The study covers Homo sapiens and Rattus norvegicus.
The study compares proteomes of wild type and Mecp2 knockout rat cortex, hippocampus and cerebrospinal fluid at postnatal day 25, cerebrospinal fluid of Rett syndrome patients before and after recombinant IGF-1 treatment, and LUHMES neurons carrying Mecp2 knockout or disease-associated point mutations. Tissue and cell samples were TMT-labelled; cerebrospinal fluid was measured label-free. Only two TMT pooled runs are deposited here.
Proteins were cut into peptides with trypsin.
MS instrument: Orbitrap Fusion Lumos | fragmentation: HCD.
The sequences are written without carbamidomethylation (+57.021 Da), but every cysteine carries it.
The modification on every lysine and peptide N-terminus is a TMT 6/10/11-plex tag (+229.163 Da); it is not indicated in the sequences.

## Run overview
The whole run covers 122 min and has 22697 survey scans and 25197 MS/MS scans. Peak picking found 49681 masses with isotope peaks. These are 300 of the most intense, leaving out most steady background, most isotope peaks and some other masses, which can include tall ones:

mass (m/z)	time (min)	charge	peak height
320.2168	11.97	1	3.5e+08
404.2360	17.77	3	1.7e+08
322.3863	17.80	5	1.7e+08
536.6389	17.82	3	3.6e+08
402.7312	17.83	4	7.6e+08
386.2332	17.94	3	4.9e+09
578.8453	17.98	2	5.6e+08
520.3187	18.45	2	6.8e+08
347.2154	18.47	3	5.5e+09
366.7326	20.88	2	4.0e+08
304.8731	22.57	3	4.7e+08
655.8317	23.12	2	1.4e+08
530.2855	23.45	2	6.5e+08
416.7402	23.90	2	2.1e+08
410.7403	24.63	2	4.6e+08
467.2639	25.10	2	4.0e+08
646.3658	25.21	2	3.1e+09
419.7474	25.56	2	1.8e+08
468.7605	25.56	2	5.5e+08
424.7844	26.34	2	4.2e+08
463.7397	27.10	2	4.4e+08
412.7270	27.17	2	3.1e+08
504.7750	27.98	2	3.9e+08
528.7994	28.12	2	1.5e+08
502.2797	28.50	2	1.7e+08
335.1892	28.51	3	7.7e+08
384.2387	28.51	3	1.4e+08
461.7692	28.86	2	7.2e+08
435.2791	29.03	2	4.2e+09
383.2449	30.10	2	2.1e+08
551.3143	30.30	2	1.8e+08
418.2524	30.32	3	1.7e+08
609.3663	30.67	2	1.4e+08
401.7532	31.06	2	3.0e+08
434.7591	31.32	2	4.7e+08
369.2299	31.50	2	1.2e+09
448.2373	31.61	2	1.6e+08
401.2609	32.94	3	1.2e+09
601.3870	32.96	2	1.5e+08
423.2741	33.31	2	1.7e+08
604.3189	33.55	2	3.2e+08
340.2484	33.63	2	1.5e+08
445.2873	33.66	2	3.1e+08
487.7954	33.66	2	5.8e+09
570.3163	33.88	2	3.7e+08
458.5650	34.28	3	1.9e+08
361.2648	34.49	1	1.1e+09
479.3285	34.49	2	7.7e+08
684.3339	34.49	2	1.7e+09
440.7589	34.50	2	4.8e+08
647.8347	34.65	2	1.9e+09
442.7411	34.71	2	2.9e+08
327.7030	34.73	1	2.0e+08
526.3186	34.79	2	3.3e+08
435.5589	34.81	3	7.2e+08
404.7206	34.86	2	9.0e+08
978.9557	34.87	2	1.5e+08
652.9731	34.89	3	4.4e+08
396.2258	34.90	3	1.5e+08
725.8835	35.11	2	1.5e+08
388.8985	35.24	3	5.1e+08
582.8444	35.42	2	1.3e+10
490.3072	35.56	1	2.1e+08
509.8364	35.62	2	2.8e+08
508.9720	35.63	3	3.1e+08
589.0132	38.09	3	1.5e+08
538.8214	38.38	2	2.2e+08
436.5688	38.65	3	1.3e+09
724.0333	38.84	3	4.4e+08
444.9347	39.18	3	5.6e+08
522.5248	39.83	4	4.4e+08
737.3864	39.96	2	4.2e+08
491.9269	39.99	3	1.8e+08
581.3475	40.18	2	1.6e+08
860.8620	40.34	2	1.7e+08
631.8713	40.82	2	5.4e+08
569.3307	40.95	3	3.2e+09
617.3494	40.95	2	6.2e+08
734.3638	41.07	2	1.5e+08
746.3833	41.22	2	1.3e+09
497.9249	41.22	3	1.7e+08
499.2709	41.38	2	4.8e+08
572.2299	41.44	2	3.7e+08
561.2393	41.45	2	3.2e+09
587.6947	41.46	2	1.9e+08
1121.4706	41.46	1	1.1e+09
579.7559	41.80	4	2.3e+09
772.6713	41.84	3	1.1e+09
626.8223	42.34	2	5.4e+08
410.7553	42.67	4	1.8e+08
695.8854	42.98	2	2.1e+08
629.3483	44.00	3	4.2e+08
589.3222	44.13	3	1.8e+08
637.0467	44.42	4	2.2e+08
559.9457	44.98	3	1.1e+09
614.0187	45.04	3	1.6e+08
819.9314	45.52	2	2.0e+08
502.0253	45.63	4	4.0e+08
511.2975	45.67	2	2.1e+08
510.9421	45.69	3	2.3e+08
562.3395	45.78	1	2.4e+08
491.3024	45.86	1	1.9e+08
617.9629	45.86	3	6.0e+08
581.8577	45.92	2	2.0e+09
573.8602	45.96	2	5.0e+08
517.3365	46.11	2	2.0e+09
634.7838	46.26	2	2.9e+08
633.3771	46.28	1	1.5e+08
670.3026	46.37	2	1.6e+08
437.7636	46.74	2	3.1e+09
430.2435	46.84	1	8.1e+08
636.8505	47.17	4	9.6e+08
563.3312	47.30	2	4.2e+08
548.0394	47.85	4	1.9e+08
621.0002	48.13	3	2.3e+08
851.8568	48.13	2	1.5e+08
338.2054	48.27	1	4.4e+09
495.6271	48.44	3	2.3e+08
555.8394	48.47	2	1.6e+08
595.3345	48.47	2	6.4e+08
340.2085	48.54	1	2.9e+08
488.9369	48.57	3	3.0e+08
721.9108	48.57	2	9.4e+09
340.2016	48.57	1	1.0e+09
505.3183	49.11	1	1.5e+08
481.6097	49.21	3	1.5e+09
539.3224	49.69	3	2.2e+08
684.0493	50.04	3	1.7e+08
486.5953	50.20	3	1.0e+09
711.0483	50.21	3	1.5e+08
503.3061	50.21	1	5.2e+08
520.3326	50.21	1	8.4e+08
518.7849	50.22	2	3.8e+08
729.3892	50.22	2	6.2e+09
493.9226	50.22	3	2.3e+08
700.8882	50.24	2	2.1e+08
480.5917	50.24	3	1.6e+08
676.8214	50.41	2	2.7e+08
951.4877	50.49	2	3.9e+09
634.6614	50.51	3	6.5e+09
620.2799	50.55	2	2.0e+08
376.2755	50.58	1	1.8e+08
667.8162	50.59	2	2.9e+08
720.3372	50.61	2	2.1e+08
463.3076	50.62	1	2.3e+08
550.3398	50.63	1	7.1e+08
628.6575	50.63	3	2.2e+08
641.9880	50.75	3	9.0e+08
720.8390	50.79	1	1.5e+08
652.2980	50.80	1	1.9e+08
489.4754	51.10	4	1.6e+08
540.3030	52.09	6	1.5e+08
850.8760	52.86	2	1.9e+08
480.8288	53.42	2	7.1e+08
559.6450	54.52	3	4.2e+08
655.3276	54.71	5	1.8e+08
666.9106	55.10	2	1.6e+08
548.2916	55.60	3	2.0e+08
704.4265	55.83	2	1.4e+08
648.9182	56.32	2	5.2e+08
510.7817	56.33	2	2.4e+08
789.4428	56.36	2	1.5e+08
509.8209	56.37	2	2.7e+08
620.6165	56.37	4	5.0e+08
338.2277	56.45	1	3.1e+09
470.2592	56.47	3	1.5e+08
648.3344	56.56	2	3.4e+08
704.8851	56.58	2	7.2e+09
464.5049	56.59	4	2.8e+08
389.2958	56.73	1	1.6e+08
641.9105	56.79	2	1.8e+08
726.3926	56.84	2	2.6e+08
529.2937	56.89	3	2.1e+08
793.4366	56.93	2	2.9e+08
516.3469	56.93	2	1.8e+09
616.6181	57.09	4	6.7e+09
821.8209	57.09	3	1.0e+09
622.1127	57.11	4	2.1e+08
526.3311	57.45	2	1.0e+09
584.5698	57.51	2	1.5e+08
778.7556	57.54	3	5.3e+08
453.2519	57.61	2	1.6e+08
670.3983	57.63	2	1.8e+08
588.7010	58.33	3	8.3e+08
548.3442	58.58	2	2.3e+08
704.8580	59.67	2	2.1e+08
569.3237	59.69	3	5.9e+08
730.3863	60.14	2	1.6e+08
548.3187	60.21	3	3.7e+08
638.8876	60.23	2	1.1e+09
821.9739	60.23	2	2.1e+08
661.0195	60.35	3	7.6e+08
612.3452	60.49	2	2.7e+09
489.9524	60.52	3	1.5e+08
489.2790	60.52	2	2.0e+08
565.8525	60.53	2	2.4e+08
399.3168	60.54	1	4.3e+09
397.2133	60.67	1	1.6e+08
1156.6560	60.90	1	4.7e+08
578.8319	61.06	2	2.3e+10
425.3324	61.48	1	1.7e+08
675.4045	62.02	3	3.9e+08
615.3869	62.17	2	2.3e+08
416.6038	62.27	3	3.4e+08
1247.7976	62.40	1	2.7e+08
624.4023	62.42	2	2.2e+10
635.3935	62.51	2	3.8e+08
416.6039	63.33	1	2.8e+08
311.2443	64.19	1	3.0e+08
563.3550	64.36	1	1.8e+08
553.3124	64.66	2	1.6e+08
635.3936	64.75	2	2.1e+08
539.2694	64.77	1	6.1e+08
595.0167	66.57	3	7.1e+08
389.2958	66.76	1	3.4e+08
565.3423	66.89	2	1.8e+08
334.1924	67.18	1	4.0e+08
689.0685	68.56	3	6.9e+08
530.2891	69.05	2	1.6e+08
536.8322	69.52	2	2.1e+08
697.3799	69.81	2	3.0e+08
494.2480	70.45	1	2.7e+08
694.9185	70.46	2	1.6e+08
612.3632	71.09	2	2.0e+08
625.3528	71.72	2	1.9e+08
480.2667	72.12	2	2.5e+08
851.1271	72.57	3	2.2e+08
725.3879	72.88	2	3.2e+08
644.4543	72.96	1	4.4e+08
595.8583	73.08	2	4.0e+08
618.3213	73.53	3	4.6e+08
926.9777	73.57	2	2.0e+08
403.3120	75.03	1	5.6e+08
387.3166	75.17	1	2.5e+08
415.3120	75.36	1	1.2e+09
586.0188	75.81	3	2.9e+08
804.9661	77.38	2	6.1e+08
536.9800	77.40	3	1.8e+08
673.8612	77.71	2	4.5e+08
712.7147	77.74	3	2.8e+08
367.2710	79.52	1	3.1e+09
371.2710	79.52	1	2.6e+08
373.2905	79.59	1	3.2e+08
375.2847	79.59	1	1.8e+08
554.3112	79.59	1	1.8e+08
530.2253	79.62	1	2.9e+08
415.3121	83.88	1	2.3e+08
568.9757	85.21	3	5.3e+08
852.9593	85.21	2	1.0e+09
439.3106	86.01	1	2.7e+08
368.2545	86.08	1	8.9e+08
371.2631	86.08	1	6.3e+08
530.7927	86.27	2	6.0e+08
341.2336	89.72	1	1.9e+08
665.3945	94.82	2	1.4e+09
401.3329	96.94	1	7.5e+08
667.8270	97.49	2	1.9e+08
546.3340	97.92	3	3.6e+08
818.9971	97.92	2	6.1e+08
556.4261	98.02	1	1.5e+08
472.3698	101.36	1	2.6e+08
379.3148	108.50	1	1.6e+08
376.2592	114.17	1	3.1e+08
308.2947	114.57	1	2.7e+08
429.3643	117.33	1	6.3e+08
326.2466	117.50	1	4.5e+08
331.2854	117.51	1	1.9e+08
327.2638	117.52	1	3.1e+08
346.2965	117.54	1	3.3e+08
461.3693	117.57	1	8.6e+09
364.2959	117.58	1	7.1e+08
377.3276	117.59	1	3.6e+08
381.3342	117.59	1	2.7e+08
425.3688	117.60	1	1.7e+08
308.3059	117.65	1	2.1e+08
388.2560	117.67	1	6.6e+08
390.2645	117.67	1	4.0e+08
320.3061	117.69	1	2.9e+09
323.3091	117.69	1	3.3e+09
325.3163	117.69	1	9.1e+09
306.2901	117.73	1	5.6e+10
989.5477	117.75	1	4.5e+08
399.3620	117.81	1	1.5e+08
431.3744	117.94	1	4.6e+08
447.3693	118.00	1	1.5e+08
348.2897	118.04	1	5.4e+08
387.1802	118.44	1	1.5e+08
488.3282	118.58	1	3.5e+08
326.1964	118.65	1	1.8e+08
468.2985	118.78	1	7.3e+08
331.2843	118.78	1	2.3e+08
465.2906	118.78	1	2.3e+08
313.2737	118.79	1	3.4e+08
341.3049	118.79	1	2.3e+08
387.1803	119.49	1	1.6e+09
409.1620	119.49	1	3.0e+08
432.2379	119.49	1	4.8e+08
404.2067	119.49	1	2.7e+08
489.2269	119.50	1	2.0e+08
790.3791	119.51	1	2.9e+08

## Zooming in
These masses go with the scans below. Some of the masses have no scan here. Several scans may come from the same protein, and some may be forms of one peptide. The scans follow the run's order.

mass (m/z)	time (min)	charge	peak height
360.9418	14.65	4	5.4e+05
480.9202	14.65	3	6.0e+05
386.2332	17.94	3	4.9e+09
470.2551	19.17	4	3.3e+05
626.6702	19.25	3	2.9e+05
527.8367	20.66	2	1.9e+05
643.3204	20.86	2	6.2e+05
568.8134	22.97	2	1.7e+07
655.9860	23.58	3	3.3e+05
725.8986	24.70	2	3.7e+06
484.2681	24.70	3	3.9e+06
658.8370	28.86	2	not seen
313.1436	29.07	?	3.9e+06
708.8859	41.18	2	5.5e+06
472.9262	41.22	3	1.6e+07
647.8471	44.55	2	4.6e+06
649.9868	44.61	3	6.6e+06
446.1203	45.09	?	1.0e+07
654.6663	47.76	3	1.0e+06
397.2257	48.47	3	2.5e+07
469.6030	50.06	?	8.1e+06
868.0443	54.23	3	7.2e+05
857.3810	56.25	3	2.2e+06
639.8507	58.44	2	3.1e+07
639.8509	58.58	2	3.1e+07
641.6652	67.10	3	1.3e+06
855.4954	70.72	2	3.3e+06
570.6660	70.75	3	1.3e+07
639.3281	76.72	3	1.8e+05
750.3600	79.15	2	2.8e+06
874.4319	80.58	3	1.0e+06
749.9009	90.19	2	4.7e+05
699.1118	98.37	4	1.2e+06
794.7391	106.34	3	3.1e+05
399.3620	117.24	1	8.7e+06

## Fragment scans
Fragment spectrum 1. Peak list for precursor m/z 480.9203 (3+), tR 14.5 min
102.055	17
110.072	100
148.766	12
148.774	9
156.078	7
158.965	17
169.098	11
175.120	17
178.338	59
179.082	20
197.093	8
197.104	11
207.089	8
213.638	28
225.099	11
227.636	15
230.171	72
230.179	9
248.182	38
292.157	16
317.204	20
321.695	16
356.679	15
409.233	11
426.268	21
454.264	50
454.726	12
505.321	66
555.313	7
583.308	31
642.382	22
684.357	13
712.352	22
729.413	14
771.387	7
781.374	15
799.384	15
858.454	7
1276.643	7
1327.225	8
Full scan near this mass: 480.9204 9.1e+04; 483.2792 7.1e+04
Fragment assignments:
505.321  y2+ +KE
642.382  y3+ +H
321.695  y3++
729.413  y4+ +S
858.454  y5+ +E
317.204  b1+ +S
454.264  b2+ +H
227.636  b2++
583.308  b3+ +E
292.157  b3++
712.352  b4+ +E
356.679  b4++
799.384  b5+ +S
781.374  b5-H2O+
426.268  a2+
555.313  a3+
684.357  a4+
771.387  a5+
197.104  internal SH-CO
207.089  internal SH-H2O
225.099  internal SH
102.055  immonium E
110.072  immonium H
230.171  cleaved tag
Top candidate: SHEESHKE - 99%
Source protein: Protein S100-A8 (S100A8, P05109, Homo sapiens)

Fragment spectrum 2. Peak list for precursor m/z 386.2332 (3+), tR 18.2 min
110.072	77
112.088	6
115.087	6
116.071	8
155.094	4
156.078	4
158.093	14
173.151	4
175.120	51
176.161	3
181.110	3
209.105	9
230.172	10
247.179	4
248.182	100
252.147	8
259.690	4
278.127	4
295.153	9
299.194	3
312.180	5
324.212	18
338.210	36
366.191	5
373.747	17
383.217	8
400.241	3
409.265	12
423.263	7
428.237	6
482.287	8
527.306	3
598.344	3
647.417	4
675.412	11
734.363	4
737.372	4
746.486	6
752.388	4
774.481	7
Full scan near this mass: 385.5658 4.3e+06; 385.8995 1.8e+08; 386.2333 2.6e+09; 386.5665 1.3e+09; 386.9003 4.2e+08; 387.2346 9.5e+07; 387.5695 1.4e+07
Fragment assignments:
175.120  y1+ +R
312.180  y2+ +H
383.217  y3+ +A
400.241  y6++ +LFR
774.481  b4+
423.263  b5++ +A
158.093  y1-NH3+
295.153  y2-NH3+
366.191  y3-NH3+
110.072  immonium H
112.088  immonium R-NH3
230.172  cleaved tag
Top candidate: QLFRAHR - 50%; none of these - 50%
Source protein: cAMP regulated phosphoprotein 21 (Arpp21, A0A0G2JVX9, Rattus norvegicus), if the peptide is right

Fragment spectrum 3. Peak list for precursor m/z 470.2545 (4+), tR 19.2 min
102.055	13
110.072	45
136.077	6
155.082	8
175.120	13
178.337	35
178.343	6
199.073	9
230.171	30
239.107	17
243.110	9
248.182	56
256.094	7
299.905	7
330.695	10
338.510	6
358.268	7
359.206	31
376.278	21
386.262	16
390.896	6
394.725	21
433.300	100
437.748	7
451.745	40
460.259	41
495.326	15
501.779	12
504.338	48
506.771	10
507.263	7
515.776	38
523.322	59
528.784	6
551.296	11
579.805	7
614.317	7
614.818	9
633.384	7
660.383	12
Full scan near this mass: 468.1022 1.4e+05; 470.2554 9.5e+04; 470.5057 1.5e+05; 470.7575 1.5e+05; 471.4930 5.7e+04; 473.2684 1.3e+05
Fragment assignments:
376.278  y1+ +K
433.300  y2+ +G
504.338  y3+ +A
633.384  y4+ +E
386.262  b2+ +GV
523.322  b3+ +H
660.383  b4+ +H
330.695  b4++
359.206  b5++ +G
394.725  b6++ +A
451.745  b7++ +N
515.776  b8++ +Q
551.296  b9++ +A
579.805  b10++ +G
506.771  b8-H2O++
507.263  b8-NH3++
614.317  b11-H2O++
358.268  a2+
495.326  a3+
243.110  internal NQ
102.055  immonium E
110.072  immonium H
230.171  cleaved tag
614.818  b11-H2O++ M+1
Top candidate: GVHHGANQAGSEAGK - 99%
Source protein: Suprabasin (SBSN, Q6UWP8, Homo sapiens)

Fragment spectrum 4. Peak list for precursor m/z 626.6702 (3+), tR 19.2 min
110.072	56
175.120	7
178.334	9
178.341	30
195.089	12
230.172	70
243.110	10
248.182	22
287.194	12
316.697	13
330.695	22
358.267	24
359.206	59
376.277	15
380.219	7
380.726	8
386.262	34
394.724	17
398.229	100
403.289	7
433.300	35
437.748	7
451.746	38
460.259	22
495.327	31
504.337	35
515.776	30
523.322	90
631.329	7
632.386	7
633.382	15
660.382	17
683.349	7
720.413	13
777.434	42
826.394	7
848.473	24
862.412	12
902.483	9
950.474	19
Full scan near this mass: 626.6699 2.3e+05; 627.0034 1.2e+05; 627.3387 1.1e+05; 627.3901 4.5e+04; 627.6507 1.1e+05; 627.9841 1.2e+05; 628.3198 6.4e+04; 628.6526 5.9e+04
The same neutral mass as scan 3, in a different charge state and at about the same time. Recurring here: scan 3's b5++, b6++, b7++, b8++, y1+, y2+, y3+ and y4+.
Fragment assignments:
376.277  y1+ +K
433.300  y2+ +G
504.337  y3+ +A
633.382  y4+ +E
720.413  y5+ +S
777.434  y6+ +G
848.473  y7+ +A
287.194  b1+ +G
386.262  b2+ +V
523.322  b3+ +H
660.382  b4+ +H
330.695  b4++
359.206  b5++ +G
394.724  b6++ +A
902.483  b7+ +N
451.746  b7++
515.776  b8++ +Q
380.219  y6-H2O++
358.267  a2+
495.327  a3+
632.386  a4+
195.089  internal HG
243.110  internal NQ
110.072  immonium H
230.172  cleaved tag
Top candidate: GVHHGANQAGSEAGK - 99%
Source protein: Suprabasin (SBSN, Q6UWP8, Homo sapiens)

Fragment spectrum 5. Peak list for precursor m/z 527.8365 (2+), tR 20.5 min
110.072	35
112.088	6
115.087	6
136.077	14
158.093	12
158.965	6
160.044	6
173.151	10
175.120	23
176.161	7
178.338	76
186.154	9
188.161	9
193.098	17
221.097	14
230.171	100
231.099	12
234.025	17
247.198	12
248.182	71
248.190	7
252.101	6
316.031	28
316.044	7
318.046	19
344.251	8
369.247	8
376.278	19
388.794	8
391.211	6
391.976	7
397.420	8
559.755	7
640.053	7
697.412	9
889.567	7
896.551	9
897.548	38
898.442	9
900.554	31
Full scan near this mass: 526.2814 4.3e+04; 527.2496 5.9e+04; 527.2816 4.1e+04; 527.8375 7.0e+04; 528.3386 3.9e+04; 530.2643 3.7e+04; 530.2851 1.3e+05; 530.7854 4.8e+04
Fragment assignments: none
Top candidate: unassigned

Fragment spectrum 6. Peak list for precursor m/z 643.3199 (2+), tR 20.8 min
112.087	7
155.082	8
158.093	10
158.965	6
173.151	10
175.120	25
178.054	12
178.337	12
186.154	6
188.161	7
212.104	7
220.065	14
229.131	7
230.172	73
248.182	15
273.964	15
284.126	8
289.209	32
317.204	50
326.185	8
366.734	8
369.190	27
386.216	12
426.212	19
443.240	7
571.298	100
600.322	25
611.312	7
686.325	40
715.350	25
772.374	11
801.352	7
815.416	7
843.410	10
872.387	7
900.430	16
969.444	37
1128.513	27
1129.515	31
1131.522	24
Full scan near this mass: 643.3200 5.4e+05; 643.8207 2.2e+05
Fragment assignments:
175.120  y1+ +R
386.216  y4+ +PGG
443.240  y5+ +G
571.298  y7+ +GA
686.325  y8+ +D
801.352  y9+ +D
872.387  y10+ +A
969.444  y11+ +P
317.204  b1+ +S
600.322  b4+ +PAD
715.350  b5+ +D
772.374  b6+ +G
843.410  b7+ +A
900.430  b8+ +G
158.093  y1-NH3+
369.190  y4-NH3+
426.212  y5-NH3+
289.209  a1+
815.416  a7+
155.082  internal GP
212.104  internal GPG
284.126  internal PAD
112.087  immonium R-NH3
230.172  cleaved tag
Top candidate: SPADDGAGPGGR - 99%
Source protein: DOMON domain-containing protein FRRS1L (FRRS1L, Q9P0K9, Homo sapiens)

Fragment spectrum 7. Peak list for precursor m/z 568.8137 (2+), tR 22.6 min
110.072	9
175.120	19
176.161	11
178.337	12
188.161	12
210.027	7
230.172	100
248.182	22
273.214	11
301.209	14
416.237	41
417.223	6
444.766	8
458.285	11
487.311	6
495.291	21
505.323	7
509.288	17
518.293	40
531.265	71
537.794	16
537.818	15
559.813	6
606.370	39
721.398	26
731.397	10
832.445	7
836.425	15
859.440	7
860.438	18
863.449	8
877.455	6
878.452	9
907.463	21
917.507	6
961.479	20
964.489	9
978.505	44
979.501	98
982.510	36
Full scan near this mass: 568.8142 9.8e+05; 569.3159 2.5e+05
Fragment assignments: none
Top candidate: no confident match

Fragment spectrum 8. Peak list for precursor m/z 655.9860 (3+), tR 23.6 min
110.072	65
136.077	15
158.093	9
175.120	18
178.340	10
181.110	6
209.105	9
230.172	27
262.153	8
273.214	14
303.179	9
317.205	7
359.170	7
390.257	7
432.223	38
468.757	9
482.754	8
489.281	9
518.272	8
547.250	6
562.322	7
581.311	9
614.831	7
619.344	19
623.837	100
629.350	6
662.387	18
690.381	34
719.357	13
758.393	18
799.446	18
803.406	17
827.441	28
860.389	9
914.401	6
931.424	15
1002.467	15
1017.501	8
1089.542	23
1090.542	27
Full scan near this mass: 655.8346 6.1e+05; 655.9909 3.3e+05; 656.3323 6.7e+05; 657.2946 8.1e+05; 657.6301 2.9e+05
Fragment assignments:
175.120  y1+ +R
303.179  y3+ +AG
432.223  y4+ +E
547.250  y5+ +N[+0.9840]
860.389  y9+
931.424  y10+ +A
1002.467  y11+ +A
562.322  b3+ +FGQ
619.344  b4+ +G
690.381  b5+ +A
827.441  b6+ +H
482.754  b7++ +H
518.272  b8++ +A
158.093  y1-NH3+
914.401  y10-NH3+
1089.542  b9-NH3+
662.387  a5+
799.446  a6+
181.110  internal AH-CO
209.105  internal AH
110.072  immonium H
230.172  cleaved tag
1090.542  b9-NH3+ M+1
Top candidate: FGQGAHHAAGQAGN[+0.9840]EAGR - 98%
Source protein: Suprabasin (SBSN, Q6UWP8, Homo sapiens)

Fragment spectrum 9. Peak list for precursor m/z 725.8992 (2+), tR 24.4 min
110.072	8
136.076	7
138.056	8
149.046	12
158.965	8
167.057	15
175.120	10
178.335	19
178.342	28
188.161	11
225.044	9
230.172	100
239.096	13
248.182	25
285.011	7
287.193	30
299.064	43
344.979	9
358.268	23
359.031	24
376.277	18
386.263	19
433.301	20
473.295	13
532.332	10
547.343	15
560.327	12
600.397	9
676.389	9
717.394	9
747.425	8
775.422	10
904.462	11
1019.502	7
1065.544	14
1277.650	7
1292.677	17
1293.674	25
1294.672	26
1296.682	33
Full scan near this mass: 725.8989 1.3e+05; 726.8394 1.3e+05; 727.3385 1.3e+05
Fragment assignments:
376.277  y1+ +K
433.301  y2+ +G
547.343  y3+ +N
676.389  y4+ +E
1065.544  y8+
287.193  b1+ +G
386.263  b2+ +V
473.295  b3+ +S
560.327  b4+ +S
775.422  b6+ +SQ
904.462  b7+ +E
358.268  a2+
532.332  a4+
747.425  a6+
717.394  prec-NH3++
230.172  cleaved tag
Top candidate: GVSSSQENGK - 99%
Source protein: Cell adhesion molecule 4 (CADM4, Q8NFZ8, Homo sapiens)

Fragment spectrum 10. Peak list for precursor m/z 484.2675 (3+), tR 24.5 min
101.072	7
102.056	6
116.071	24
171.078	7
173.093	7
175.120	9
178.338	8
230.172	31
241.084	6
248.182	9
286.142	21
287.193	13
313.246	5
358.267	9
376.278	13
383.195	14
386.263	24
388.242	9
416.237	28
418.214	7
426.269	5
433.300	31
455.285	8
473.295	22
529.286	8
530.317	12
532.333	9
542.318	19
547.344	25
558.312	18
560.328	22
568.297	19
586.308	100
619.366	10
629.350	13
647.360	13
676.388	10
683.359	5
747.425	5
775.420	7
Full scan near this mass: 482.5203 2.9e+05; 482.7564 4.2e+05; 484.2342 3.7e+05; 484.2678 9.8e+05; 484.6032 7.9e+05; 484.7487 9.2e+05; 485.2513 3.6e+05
Same neutral mass as scan 9, in a different charge state and at about the same time. Recurring here: that scan's b2+, b3+, b4+, b6+, y1+, y2+, y3+ and y4+.
Fragment assignments:
376.278  y1+ +K
433.300  y2+ +G
547.344  y3+ +N
676.388  y4+ +E
287.193  b1+ +G
386.263  b2+ +V
473.295  b3+ +S
560.328  b4+ +S
647.360  b5+ +S
775.420  b6+ +Q
530.317  y3-NH3+
455.285  b3-H2O+
542.318  b4-H2O+
629.350  b5-H2O+
358.267  a2+
532.333  a4+
619.366  a5+
747.425  a6+
101.072  immonium Q
102.056  immonium E
230.172  cleaved tag
Top candidate: GVSSSQENGK - 99%
Source protein: Cell adhesion molecule 4 (CADM4, Q8NFZ8, Homo sapiens)

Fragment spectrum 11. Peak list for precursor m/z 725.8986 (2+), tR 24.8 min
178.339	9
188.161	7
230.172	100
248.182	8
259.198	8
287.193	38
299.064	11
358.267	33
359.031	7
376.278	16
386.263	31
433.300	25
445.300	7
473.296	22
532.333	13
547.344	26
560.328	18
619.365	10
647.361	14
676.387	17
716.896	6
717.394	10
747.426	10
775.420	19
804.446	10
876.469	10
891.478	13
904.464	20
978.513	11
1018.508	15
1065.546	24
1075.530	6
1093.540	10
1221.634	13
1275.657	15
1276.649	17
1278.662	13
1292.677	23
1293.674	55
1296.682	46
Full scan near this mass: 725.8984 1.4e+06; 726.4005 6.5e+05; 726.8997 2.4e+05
Same precursor as scan 9 and at about the same time. Recurring here: that scan's b4+, b6+, b7+, y1+, y2+, y3+, y4+ and y8+.
Fragment assignments:
376.278  y1+ +K
433.300  y2+ +G
547.344  y3+ +N
676.387  y4+ +E
804.446  y5+ +Q
891.478  y6+ +S
978.513  y7+ +S
1065.546  y8+ +S
287.193  b1+ +G
386.263  b2+ +V
473.296  b3+ +S
560.328  b4+ +S
647.361  b5+ +S
775.420  b6+ +Q
904.464  b7+ +E
1018.508  b8+ +N
1075.530  b9+ +G
259.198  a1+
358.267  a2+
445.300  a3+
532.333  a4+
619.365  a5+
747.426  a6+
876.469  a7+
716.896  prec-H2O++
717.394  prec-NH3++
230.172  cleaved tag
Top candidate: GVSSSQENGK - 99%
Source protein: Cell adhesion molecule 4 (CADM4, Q8NFZ8, Homo sapiens)

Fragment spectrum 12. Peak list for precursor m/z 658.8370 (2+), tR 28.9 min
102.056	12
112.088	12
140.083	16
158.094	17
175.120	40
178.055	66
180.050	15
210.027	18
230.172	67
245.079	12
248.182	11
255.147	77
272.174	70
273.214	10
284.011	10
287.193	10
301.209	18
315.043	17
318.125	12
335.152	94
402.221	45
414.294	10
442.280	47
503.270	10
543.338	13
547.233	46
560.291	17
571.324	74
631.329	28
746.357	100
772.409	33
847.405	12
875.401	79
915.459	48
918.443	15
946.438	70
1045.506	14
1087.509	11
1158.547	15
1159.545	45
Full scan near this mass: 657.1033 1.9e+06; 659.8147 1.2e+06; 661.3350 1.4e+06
Fragment assignments:
175.120  y1+ +R
272.174  y2+ +P
442.280  y4+ +AV
571.324  y5+ +E
915.459  y9+
287.193  b1+ +G
402.221  b2+ +D
503.270  b3+ +T
560.291  b4+ +G
631.329  b5+ +A
746.357  b6+ +D
875.401  b7+ +E
946.438  b8+ +A
1045.506  b9+ +V
158.094  y1-NH3+
255.147  y2-NH3+
847.405  a7+
918.443  a8+
245.079  internal DE
102.056  immonium E
112.088  immonium R-NH3
230.172  cleaved tag
Top candidate: GDTGADEAVPR - 99%
Source protein: DOMON domain-containing protein FRRS1L (FRRS1L, Q9P0K9, Homo sapiens)

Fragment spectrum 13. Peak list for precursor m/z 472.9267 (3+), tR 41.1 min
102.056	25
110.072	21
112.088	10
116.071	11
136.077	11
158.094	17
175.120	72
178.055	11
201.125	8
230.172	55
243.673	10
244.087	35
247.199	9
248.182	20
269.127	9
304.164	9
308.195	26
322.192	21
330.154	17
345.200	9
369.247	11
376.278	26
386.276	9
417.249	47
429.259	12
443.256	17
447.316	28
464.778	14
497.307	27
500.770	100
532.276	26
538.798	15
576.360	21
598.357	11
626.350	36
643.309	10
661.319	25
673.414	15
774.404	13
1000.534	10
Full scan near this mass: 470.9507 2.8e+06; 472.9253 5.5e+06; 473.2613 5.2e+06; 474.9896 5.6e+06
Fragment assignments:
175.120  y1+ +R
304.164  y2+ +E
417.249  y3+ +L
532.276  y4+ +D
661.319  y5+ +E
774.404  y6+ +L
386.276  b1+ +R
322.192  b3++ +QE
443.256  b5++ +LE
1000.534  b6+ +D
500.770  b6++
158.094  y1-NH3+
643.309  y5-H2O+
497.307  b2-NH3+
626.350  b3-NH3+
102.056  immonium E
112.088  immonium R-NH3
230.172  cleaved tag
Top candidate: RQELEDLER - 99%
Source protein: Dickkopf-related protein 3 (DKK3, Q9UBP4, Homo sapiens)

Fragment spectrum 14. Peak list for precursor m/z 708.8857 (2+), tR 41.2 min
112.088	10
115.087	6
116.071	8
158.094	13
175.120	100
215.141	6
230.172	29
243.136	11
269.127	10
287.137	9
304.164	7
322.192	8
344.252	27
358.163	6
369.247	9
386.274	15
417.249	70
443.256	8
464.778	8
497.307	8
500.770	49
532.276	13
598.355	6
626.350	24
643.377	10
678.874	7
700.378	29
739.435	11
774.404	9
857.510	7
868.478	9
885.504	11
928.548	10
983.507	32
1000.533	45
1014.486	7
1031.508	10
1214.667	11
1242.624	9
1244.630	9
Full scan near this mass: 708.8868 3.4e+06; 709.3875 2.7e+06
Same neutral mass as scan 13, at another charge and at about the same time. Recurring here: scan 13's b5++, b6+, b6++, y1+, y2+, y3+, y4+ and y6+.
Fragment assignments:
175.120  y1+ +R
304.164  y2+ +E
417.249  y3+ +L
532.276  y4+ +D
774.404  y6+ +LE
1031.508  y8+ +QE
386.274  b1+ +R
643.377  b3+ +QE
885.504  b5+ +LE
443.256  b5++
1000.533  b6+ +D
500.770  b6++
158.094  y1-NH3+
287.137  y2-NH3+
1014.486  y8-NH3+
497.307  b2-NH3+
626.350  b3-NH3+
739.435  b4-NH3+
868.478  b5-NH3+
983.507  b6-NH3+
857.510  a5+
700.378  prec-NH3++
215.141  internal EL-CO
243.136  internal EL
358.163  internal LED
112.088  immonium R-NH3
230.172  cleaved tag
Top candidate: RQELEDLER - 99%
Source protein: Dickkopf-related protein 3 (DKK3, Q9UBP4, Homo sapiens)

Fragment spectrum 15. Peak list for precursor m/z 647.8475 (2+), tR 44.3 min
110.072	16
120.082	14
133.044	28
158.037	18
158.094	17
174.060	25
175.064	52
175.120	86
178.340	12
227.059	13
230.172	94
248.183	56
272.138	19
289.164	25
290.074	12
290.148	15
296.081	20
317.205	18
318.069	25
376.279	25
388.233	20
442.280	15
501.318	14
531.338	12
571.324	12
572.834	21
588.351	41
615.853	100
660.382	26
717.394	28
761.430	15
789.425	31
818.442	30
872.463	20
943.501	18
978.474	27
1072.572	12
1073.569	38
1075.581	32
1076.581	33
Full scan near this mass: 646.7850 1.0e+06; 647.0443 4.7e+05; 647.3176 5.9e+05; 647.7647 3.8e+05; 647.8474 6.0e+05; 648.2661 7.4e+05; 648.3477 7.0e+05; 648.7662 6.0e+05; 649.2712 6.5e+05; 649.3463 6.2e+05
Fragment assignments:
175.120  y1+ +R
317.205  b1+ +S
531.338  b3+ +LT
660.382  b4+ +E
789.425  b5+ +E
158.094  y1-NH3+
442.280  y4-CH4SO+
571.324  y5-CH4SO+
872.463  b6-CH4SO+
943.501  b7-CH4SO+
761.430  a5+
615.853  prec-CH4SO++
230.172  cleaved tag
Top candidate: SLTEEM[+15.9949]ALR - 99%
Source protein: Dickkopf-related protein 3 (DKK3, Q9UBP4, Homo sapiens)

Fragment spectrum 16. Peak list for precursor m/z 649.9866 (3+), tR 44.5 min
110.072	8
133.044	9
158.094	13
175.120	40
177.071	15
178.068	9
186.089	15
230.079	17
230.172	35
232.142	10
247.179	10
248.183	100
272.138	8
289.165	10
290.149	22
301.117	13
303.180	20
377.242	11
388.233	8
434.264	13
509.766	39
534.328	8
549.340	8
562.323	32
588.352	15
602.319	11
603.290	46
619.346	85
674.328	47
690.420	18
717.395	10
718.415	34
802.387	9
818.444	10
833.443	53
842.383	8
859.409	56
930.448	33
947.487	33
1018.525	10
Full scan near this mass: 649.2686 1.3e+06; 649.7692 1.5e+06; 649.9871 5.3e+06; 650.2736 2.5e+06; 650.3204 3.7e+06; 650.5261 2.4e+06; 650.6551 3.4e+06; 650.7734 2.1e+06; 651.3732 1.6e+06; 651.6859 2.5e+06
Fragment assignments:
175.120  y1+ +R
232.142  y2+ +G
303.180  y3+ +A
603.290  y6+ +GNE
674.328  y7+ +A
802.387  y8+ +Q
859.409  y9+ +G
930.448  y10+ +A
377.242  b1+ +F
434.264  b2+ +G
562.323  b3+ +Q
619.346  b4+ +G
718.415  b5+ +V
833.443  b6+ +D
947.487  b7+ +N
1018.525  b8+ +A
158.094  y1-NH3+
842.383  y9-NH3+
602.319  b4-NH3+
534.328  a3+
690.420  a5+
186.089  internal GQ
230.079  internal DN
301.117  internal DNA
230.172  cleaved tag
Top candidate: FGQGVDNAAGQAGNEAGR - 99%
Source protein: Suprabasin (SBSN, Q6UWP8, Homo sapiens)

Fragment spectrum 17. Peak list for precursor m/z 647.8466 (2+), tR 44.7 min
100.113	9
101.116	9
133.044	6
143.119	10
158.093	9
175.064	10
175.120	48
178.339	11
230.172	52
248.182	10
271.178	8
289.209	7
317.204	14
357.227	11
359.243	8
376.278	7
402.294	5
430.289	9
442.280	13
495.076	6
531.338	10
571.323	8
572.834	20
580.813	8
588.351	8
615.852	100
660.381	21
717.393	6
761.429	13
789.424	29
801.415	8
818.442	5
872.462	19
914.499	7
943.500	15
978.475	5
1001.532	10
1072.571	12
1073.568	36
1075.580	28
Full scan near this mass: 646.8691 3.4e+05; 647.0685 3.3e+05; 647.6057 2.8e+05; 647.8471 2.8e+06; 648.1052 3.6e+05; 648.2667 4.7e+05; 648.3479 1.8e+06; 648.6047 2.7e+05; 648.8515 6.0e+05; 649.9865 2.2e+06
The same precursor as scan 15 and at about the same time. Recurring here: scan 15's b1+, b3+, b4+, b5+ and y1+.
Fragment assignments:
175.120  y1+ +R
359.243  y3+ +AL
317.204  b1+ +S
430.289  b2+ +L
531.338  b3+ +T
660.381  b4+ +E
789.424  b5+ +E
158.093  y1-NH3+
271.178  y2-NH3+
442.280  y4-CH4SO+
571.323  y5-CH4SO+
801.415  y7-CH4SO+
914.499  y8-CH4SO+
872.462  b6-CH4SO+
943.500  b7-CH4SO+
289.209  a1+
402.294  a2+
761.429  a5+
615.852  prec-CH4SO++
230.172  cleaved tag
Top candidate: SLTEEM[+15.9949]ALR - 99%
Source protein: Dickkopf-related protein 3 (DKK3, Q9UBP4, Homo sapiens)

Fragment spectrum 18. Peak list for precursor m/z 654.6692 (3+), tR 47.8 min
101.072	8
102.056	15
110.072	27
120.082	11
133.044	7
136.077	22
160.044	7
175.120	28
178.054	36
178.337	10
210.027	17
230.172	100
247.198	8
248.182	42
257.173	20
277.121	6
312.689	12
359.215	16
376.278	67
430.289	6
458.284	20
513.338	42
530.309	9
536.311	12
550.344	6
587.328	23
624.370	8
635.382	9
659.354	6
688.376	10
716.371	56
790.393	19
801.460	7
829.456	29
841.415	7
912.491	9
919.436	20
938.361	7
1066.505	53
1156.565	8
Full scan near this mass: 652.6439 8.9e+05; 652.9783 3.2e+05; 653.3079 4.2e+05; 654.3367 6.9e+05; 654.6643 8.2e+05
Fragment assignments:
376.278  y1+ +K
513.338  y2+ +H
257.173  y2++
359.215  b1+ +E
458.284  b2+ +V
587.328  b3+ +E
716.371  b4+ +E
829.456  b5+ +L
624.370  y3-NH3+
312.689  y3-NH3++
912.491  b6-CH4SO+
1156.565  b8-CH4SO+
430.289  a2+
688.376  a4+
801.460  a5+
101.072  immonium Q
102.056  immonium E
110.072  immonium H
230.172  cleaved tag
Top candidate: EVEELM[+15.9949]EDTQHK - 99%
Source protein: Dickkopf-related protein 3 (DKK3, Q9UBP4, Homo sapiens)

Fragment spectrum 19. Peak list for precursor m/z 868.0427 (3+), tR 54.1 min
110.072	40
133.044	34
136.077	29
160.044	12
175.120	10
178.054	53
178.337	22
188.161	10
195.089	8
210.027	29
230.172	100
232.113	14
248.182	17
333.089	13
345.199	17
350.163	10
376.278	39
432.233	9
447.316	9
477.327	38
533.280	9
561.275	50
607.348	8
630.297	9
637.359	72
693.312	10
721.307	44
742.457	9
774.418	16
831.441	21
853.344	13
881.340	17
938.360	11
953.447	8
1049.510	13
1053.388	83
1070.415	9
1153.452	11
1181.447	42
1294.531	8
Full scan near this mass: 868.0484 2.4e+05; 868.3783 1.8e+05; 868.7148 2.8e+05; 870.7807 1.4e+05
Fragment assignments:
376.278  y1+ +K
477.327  y2+ +T
637.359  y3+ +C
774.418  y4+ +H
831.441  y5+ +G
1049.510  y6+ +W[+31.9898]
345.199  b1+ +D
432.233  b2+ +S
561.275  b3+ +E
721.307  b4+ +C
881.340  b5+ +C
938.360  b6+ +G
1053.388  b7+ +D
1181.447  b8+ +Q
1294.531  b9+ +L
533.280  a3+
693.312  a4+
853.344  a5+
1153.452  a8+
195.089  internal GH
333.089  internal CGD
110.072  immonium H
133.044  immonium C(cam)
230.172  cleaved tag
Top candidate: DSECCGDQLCVW[+31.9898]GHCTK - 90%
Source protein: Dickkopf-related protein 3 (DKK3, Q9UBP4, Homo sapiens)

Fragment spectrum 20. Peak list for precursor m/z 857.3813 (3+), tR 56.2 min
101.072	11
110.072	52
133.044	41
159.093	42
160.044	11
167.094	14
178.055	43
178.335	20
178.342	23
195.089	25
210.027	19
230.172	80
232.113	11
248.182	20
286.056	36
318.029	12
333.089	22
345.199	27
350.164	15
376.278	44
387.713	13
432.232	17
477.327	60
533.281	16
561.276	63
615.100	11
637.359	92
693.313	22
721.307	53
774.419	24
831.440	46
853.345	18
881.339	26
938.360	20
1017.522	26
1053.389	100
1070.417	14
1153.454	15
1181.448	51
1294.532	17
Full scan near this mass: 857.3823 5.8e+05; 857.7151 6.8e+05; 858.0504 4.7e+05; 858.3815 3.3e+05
Against scan 19, this peptide measures about 31.98 Da lighter. Recurring here: that scan's b7+, b8+, b9+, y1+, y2+, y3+, y4+ and y5+. Moved by the same mass: scan 19's y6+ to 1017.522.
Fragment assignments:
376.278  y1+ +K
477.327  y2+ +T
637.359  y3+ +C
774.419  y4+ +H
387.713  y4++
831.440  y5+ +G
1017.522  y6+ +W
345.199  b1+ +D
432.232  b2+ +S
561.276  b3+ +E
721.307  b4+ +C
881.339  b5+ +C
938.360  b6+ +G
1053.389  b7+ +D
1181.448  b8+ +Q
1294.532  b9+ +L
533.281  a3+
693.313  a4+
853.345  a5+
1153.454  a8+
167.094  internal GH-CO
195.089  internal GH
333.089  internal CGD
101.072  immonium Q
110.072  immonium H
133.044  immonium C(cam)
159.093  immonium W
230.172  cleaved tag
Top candidate: DSECCGDQLCVWGHCTK - 99%
Source protein: Dickkopf-related protein 3 (DKK3, Q9UBP4, Homo sapiens)

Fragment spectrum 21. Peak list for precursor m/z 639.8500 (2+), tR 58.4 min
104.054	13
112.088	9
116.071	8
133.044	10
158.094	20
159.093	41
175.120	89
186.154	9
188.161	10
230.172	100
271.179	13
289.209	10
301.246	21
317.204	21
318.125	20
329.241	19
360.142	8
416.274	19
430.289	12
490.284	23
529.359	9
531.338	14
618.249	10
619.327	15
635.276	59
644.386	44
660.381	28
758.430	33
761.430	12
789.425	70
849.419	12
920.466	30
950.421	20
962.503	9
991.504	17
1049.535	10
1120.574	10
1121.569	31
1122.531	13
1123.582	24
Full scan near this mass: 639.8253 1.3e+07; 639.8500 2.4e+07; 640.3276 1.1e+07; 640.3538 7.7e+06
Compared with scan 17, the neutral mass is about 15.99 Da lighter. The peaks in common include that scan's b1+, b2+, b3+, b4+, b5+ and y1+.
Fragment assignments:
175.120  y1+ +R
490.284  y4+ +MAL
619.327  y5+ +E
849.419  y7+ +TE
962.503  y8+ +L
317.204  b1+ +S
430.289  b2+ +L
531.338  b3+ +T
660.381  b4+ +E
789.425  b5+ +E
920.466  b6+ +M
991.504  b7+ +A
158.094  y1-NH3+
271.179  y2-NH3+
289.209  a1+
761.430  a5+
360.142  internal TEE
104.054  immonium M
112.088  immonium R-NH3
230.172  cleaved tag
Top candidate: SLTEEMALR - 99%
Source protein: Dickkopf-related protein 3 (DKK3, Q9UBP4, Homo sapiens)
Likely co-fragmented peptide: VSIDNWCR/2 at m/z 639.83, with b2+ 416.274, b3+ 529.359, y4+ 635.276, b4+ 644.386, b5+ 758.430, y7+ 950.421

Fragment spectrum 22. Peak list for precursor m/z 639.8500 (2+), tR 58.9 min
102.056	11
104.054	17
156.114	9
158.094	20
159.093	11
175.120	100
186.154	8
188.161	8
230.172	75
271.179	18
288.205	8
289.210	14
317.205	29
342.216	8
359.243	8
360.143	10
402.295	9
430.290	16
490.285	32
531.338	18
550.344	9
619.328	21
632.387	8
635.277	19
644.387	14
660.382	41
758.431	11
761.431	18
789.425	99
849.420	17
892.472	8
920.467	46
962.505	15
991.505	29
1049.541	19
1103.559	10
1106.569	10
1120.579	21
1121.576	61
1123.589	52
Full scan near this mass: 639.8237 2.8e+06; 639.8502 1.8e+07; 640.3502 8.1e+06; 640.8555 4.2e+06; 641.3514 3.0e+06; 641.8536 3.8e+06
The same precursor as scan 21 and at about the same time. Shared peaks include scan 21's b5+, b6+, b7+, y1+, y4+, y5+, y7+ and y8+.
Fragment assignments:
175.120  y1+ +R
288.205  y2+ +L
359.243  y3+ +A
490.285  y4+ +M
619.328  y5+ +E
849.420  y7+ +TE
962.505  y8+ +L
317.205  b1+ +S
430.290  b2+ +L
531.338  b3+ +T
660.382  b4+ +E
789.425  b5+ +E
920.467  b6+ +M
991.505  b7+ +A
158.094  y1-NH3+
271.179  y2-NH3+
342.216  y3-NH3+
289.210  a1+
402.295  a2+
632.387  a4+
761.431  a5+
892.472  a6+
360.143  internal TEE
102.056  immonium E
104.054  immonium M
230.172  cleaved tag
Top candidate: SLTEEMALR - 99%
Source protein: Dickkopf-related protein 3 (DKK3, Q9UBP4, Homo sapiens)

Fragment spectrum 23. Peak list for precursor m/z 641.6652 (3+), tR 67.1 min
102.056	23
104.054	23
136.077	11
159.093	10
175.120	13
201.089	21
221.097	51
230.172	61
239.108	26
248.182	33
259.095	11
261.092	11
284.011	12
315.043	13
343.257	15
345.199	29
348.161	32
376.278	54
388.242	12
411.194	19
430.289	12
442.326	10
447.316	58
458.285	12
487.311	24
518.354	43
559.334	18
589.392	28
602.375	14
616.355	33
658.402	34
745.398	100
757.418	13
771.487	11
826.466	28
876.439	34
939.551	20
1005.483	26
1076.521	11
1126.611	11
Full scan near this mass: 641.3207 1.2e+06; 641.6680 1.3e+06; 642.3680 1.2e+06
Fragment assignments:
376.278  y1+ +K
447.316  y2+ +A
518.354  y3+ +A
589.392  y4+ +A
388.242  b2+ +SA
487.311  b3+ +V
616.355  b4+ +E
745.398  b5+ +E
876.439  b6+ +M
1005.483  b7+ +E
1076.521  b8+ +A
430.289  y2-NH3+
201.089  internal EA
259.095  internal EE
261.092  internal EM
102.056  immonium E
104.054  immonium M
230.172  cleaved tag
Top candidate: SAVEEMEAEEAAAK - 99%
Source protein: Dickkopf-related protein 3 (DKK3, Q9UBP4, Homo sapiens)

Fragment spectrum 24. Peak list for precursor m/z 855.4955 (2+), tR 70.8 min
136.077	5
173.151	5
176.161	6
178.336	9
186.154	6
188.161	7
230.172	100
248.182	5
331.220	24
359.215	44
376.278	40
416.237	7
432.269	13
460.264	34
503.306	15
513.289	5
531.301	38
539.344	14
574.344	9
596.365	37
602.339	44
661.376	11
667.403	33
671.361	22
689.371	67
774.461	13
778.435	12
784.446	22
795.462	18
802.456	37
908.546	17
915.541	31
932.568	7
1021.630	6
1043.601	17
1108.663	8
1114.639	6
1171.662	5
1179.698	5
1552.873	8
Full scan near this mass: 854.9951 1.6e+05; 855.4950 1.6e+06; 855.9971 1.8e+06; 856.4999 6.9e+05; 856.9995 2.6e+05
Fragment assignments:
376.278  y1+ +K
539.344  y2+ +Y
596.365  y3+ +G
667.403  y4+ +A
795.462  y5+ +Q
908.546  y6+ +L
1021.630  y7+ +L
1108.663  y8+ +S
1179.698  y9+ +A
359.215  b1+ +E
460.264  b2+ +T
531.301  b3+ +A
602.339  b4+ +A
689.371  b5+ +S
802.456  b6+ +L
915.541  b7+ +L
1043.601  b8+ +Q
1114.639  b9+ +A
1171.662  b10+ +G
778.435  y5-NH3+
513.289  b3-H2O+
671.361  b5-H2O+
784.446  b6-H2O+
331.220  a1+
432.269  a2+
503.306  a3+
574.344  a4+
661.376  a5+
774.461  a6+
136.077  immonium Y
230.172  cleaved tag
Top candidate: ETAASLLQAGYK - 99%
Source protein: Prothrombin (F2, P00734, Homo sapiens)

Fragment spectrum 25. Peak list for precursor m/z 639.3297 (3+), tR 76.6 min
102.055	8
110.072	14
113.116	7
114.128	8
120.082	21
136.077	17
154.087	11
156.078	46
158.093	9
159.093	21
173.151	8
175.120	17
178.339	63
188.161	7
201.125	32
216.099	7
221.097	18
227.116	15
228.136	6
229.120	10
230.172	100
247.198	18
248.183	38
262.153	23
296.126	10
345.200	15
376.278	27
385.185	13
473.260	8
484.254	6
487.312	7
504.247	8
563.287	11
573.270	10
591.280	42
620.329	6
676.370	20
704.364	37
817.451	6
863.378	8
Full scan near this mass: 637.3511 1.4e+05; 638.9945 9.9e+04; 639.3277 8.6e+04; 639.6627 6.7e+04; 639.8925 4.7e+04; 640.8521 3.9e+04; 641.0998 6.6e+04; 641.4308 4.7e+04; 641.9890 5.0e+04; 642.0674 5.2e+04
Fragment assignments: none
Top candidate: no confident match

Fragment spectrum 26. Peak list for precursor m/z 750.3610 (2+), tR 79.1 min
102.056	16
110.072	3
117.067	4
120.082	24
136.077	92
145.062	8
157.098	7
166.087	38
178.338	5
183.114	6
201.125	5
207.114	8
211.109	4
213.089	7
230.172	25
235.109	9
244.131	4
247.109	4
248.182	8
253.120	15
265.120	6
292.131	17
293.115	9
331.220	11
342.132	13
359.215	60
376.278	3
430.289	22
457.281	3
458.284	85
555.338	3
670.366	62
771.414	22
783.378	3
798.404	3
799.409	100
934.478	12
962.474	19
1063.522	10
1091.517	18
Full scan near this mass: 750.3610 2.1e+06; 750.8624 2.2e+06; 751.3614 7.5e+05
Fragment assignments:
166.087  y1+ +F
253.120  y2+ +S
359.215  b1+ +E
458.284  b2+ +V
555.338  b3+ +P
670.366  b4+ +D
799.409  b5+ +E
962.474  b6+ +Y
1091.517  b7+ +E
235.109  y2-H2O+
292.131  y3-H2O+
331.220  a1+
430.289  a2+
771.414  a5+
934.478  a6+
1063.522  a7+
117.067  internal GS-CO
145.062  internal GS
157.098  internal VG
213.089  internal PD
244.131  internal VGS
265.120  internal EY-CO
293.115  internal EY
342.132  internal PDE
102.056  immonium E
120.082  immonium F
136.077  immonium Y
230.172  cleaved tag
Top candidate: EVPDEYEVGSF - 99%
Source protein: Dickkopf-related protein 3 (DKK3, Q9UBP4, Homo sapiens)

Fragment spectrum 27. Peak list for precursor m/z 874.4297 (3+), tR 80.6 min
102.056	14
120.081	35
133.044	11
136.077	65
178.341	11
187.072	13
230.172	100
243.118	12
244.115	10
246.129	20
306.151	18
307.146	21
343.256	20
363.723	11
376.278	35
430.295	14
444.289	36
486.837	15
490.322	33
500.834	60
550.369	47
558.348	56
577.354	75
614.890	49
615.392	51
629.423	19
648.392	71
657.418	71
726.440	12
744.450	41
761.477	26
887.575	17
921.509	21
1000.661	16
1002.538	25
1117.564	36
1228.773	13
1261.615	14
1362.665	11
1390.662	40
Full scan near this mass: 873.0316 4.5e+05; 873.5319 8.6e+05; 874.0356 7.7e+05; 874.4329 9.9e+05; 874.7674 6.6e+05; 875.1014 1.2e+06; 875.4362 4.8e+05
Fragment assignments:
376.278  y1+ +K
490.322  y2+ +N
577.354  y3+ +S
648.392  y4+ +A
761.477  y5+ +L
921.509  y6+ +C
343.256  b1+ +I
558.348  b3+ +TN
657.418  b4+ +V
744.450  b5+ +S
1002.538  b7+ +EE
1117.564  b8+ +D
1261.615  b10+ +SG
1390.662  b11+ +E
726.440  b5-H2O+
629.423  a4+
1362.665  a11+
187.072  internal GE
102.056  immonium E
120.081  immonium F
133.044  immonium C(cam)
136.077  immonium Y
230.172  cleaved tag
Top candidate: ITNVSEEDSGEYFCLASNK - 99%
Source protein: Neurofascin (NFASC, O94856, Homo sapiens)

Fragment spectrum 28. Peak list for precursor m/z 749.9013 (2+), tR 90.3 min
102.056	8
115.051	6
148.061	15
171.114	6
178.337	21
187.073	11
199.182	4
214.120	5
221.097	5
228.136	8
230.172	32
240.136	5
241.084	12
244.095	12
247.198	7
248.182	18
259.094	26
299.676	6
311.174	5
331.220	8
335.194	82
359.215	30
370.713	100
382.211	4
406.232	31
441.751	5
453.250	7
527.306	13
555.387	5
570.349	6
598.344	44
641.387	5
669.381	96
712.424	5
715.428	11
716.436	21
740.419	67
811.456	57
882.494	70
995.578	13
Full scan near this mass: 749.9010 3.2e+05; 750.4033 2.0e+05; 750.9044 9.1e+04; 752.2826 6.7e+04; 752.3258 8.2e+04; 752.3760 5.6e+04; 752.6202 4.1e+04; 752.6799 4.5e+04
Fragment assignments:
148.061  y1+ +E
359.215  b1+ +E
527.306  b3+ +PA
598.344  b4+ +A
669.381  b5+ +A
740.419  b6+ +A
811.456  b7+ +A
882.494  b8+ +A
995.578  b9+ +L
259.094  y2-H2O+
331.220  a1+
570.349  a4+
641.387  a5+
712.424  a6+
115.051  internal GG
171.114  internal LG
187.073  internal GE
214.120  internal AAA
228.136  internal LGG
240.136  internal PAA
244.095  internal GGE
311.174  internal PAAA
382.211  internal PAAAA
453.250  internal PAAAAA
102.056  immonium E
230.172  cleaved tag
Top candidate: EPAAAAAALLGGEE - 99%
Source protein: Dickkopf-related protein 3 (DKK3, Q9UBP4, Homo sapiens)

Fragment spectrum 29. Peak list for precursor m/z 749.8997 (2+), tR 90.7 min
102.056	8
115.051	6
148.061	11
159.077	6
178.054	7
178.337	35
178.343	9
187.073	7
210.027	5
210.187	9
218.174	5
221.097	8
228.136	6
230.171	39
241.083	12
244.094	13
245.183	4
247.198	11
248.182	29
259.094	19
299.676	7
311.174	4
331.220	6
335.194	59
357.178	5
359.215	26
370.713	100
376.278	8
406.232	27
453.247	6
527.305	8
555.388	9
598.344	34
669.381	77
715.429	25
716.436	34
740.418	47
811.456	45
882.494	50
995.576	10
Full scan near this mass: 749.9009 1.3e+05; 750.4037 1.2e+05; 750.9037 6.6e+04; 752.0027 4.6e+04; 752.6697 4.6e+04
The same precursor as scan 28 and at about the same time. The peaks in common include scan 28's b3+, b4+, b5+, b6+, b7+, b8+, b9+ and y1+.
Fragment assignments:
148.061  y1+ +E
359.215  b1+ +E
527.305  b3+ +PA
598.344  b4+ +A
669.381  b5+ +A
740.418  b6+ +A
811.456  b7+ +A
882.494  b8+ +A
995.576  b9+ +L
259.094  y2-H2O+
331.220  a1+
228.136  internal LGG
244.094  internal GGE
311.174  internal PAAA
357.178  internal LGGE
453.247  internal PAAAAA
102.056  immonium E
230.171  cleaved tag
Top candidate: EPAAAAAALLGGEE - 99%
Source protein: Dickkopf-related protein 3 (DKK3, Q9UBP4, Homo sapiens)

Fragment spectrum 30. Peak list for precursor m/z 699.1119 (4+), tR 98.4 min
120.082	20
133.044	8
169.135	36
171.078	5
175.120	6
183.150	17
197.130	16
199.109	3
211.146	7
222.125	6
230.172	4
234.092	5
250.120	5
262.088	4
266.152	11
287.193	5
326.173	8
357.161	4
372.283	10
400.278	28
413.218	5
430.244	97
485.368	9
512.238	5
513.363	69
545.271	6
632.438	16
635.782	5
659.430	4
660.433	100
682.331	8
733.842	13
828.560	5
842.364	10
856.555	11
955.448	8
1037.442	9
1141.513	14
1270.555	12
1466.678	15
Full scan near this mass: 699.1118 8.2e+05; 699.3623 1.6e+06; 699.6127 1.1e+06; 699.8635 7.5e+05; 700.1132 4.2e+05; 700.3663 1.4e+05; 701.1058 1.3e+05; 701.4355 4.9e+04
Fragment assignments:
175.120  y1+ +R
430.244  y4+ +PAS
545.271  y5+ +D
682.331  y6+ +H
842.364  y7+ +C
955.448  y8+ +L
1141.513  y10+ +GE
1270.555  y11+ +E
635.782  y11++
1466.678  y13+ +PV
733.842  y13++
287.193  b1+ +G
400.278  b2+ +L
513.363  b3+ +L
660.433  b4+ +F
856.555  b6+ +PV
413.218  y4-NH3+
372.283  a2+
485.368  a3+
632.438  a4+
828.560  a6+
169.135  internal PV-CO
183.150  internal PL-CO
197.130  internal PV
199.109  internal TP
211.146  internal PL
234.092  internal CT-CO
262.088  internal CT
326.173  internal PVE
357.161  internal PVC
512.238  internal PVEGE
120.082  immonium F
133.044  immonium C(cam)
230.172  cleaved tag
Top candidate: GLLFPVCTPLPVEGELCHDPASR - 99%
Source protein: Dickkopf-related protein 3 (DKK3, Q9UBP4, Homo sapiens)

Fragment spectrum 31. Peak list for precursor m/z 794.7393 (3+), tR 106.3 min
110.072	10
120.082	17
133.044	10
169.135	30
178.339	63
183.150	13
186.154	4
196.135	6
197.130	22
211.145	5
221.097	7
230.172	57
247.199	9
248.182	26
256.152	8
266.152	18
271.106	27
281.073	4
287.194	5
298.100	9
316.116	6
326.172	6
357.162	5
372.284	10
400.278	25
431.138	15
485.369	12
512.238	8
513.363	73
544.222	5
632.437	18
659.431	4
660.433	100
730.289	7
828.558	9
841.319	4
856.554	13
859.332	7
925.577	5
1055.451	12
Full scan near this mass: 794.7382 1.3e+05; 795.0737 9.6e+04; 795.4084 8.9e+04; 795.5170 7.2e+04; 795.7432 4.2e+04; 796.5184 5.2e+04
Relative to scan 30, this peptide measures about 411.22 Da lighter. Recurring here: that scan's b1+, b2+, b3+, b4+ and b6+. Shifted by that mass: that scan's y6+ to 271.106 (y2+ here), y7+ to 431.138 (y3+ here), y8+ to 544.222 (y4+ here), y10+ to 730.289 (y6+ here), y11+ to 859.332 (y7+ here).
Fragment assignments:
271.106  y2+ +HD
431.138  y3+ +C
544.222  y4+ +L
730.289  y6+ +GE
859.332  y7+ +E
1055.451  y9+ +PV
287.194  b1+ +G
400.278  b2+ +L
513.363  b3+ +L
660.433  b4+ +F
856.554  b6+ +PV
841.319  y7-H2O+
372.284  a2+
485.369  a3+
632.437  a4+
828.558  a6+
169.135  internal PV-CO
183.150  internal PL-CO
197.130  internal PV
211.145  internal PL
298.100  internal CH
316.116  internal EGE
326.172  internal PVE
357.162  internal PVC
512.238  internal PVEGE
110.072  immonium H
120.082  immonium F
133.044  immonium C(cam)
230.172  cleaved tag
Top candidate: GLLFPVCTPLPVEGELCHD - 99%
Source protein: Dickkopf-related protein 3 (DKK3, Q9UBP4, Homo sapiens)

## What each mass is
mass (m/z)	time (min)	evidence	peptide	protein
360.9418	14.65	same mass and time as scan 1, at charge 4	SHEESHKE	S100A8
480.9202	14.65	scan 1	SHEESHKE	S100A8
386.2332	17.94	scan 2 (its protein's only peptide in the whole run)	QLFRAHR (uncertain)	Arpp21, if the peptide is right (rests on one peptide)
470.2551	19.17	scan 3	GVHHGANQAGSEAGK	SBSN
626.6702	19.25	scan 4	GVHHGANQAGSEAGK	SBSN
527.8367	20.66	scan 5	unknown	-
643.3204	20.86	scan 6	SPADDGAGPGGR	FRRS1L
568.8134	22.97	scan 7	unknown	-
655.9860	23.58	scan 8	FGQGAHHAAGQAGN[+0.9840]EAGR	SBSN
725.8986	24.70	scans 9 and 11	GVSSSQENGK	CADM4
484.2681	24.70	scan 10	GVSSSQENGK	CADM4
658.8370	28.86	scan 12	GDTGADEAVPR	FRRS1L
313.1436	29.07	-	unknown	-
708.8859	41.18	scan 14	RQELEDLER	DKK3
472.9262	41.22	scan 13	RQELEDLER	DKK3
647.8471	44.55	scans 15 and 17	SLTEEM[+15.9949]ALR	DKK3
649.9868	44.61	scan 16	FGQGVDNAAGQAGNEAGR	SBSN
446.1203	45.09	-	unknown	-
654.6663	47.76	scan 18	EVEELM[+15.9949]EDTQHK	DKK3
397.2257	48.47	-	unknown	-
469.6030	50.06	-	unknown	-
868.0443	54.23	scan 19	DSECCGDQLCVW[+31.9898]GHCTK	DKK3
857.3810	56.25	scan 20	DSECCGDQLCVWGHCTK	DKK3
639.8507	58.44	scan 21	SLTEEMALR	DKK3
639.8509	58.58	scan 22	SLTEEMALR	DKK3
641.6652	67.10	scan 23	SAVEEMEAEEAAAK	DKK3
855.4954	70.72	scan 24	ETAASLLQAGYK	F2
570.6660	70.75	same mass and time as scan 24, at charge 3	ETAASLLQAGYK	F2
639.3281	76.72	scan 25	unknown	-
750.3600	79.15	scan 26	EVPDEYEVGSF	DKK3
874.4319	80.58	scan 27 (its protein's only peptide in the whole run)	ITNVSEEDSGEYFCLASNK	NFASC (rests on one peptide)
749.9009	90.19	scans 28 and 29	EPAAAAAALLGGEE	DKK3
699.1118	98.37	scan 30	GLLFPVCTPLPVEGELCHDPASR	DKK3
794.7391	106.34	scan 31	GLLFPVCTPLPVEGELCHD	DKK3
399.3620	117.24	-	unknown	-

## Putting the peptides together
- Scans 3, 4, 8 and 16: 3 peptides of Suprabasin (SBSN, Q6UWP8, Homo sapiens). These scans cover residues 137-169 and 242-259 of its 590 residues.
- Scans 6 and 12: 2 peptides of DOMON domain-containing protein FRRS1L (FRRS1L, Q9P0K9, Homo sapiens). These scans cover residues 29-40 and 48-58 of its 293 residues.
- Scans 13, 14, 15, 17, 18, 19, 20, 21, 22, 23, 26, 28, 29, 30 and 31: 9 peptides of Dickkopf-related protein 3 (DKK3, Q9UBP4, Homo sapiens). These scans cover residues 53-64, 67-80, 181-197, 225-247, 303-313 and 318-349 of its 350 residues.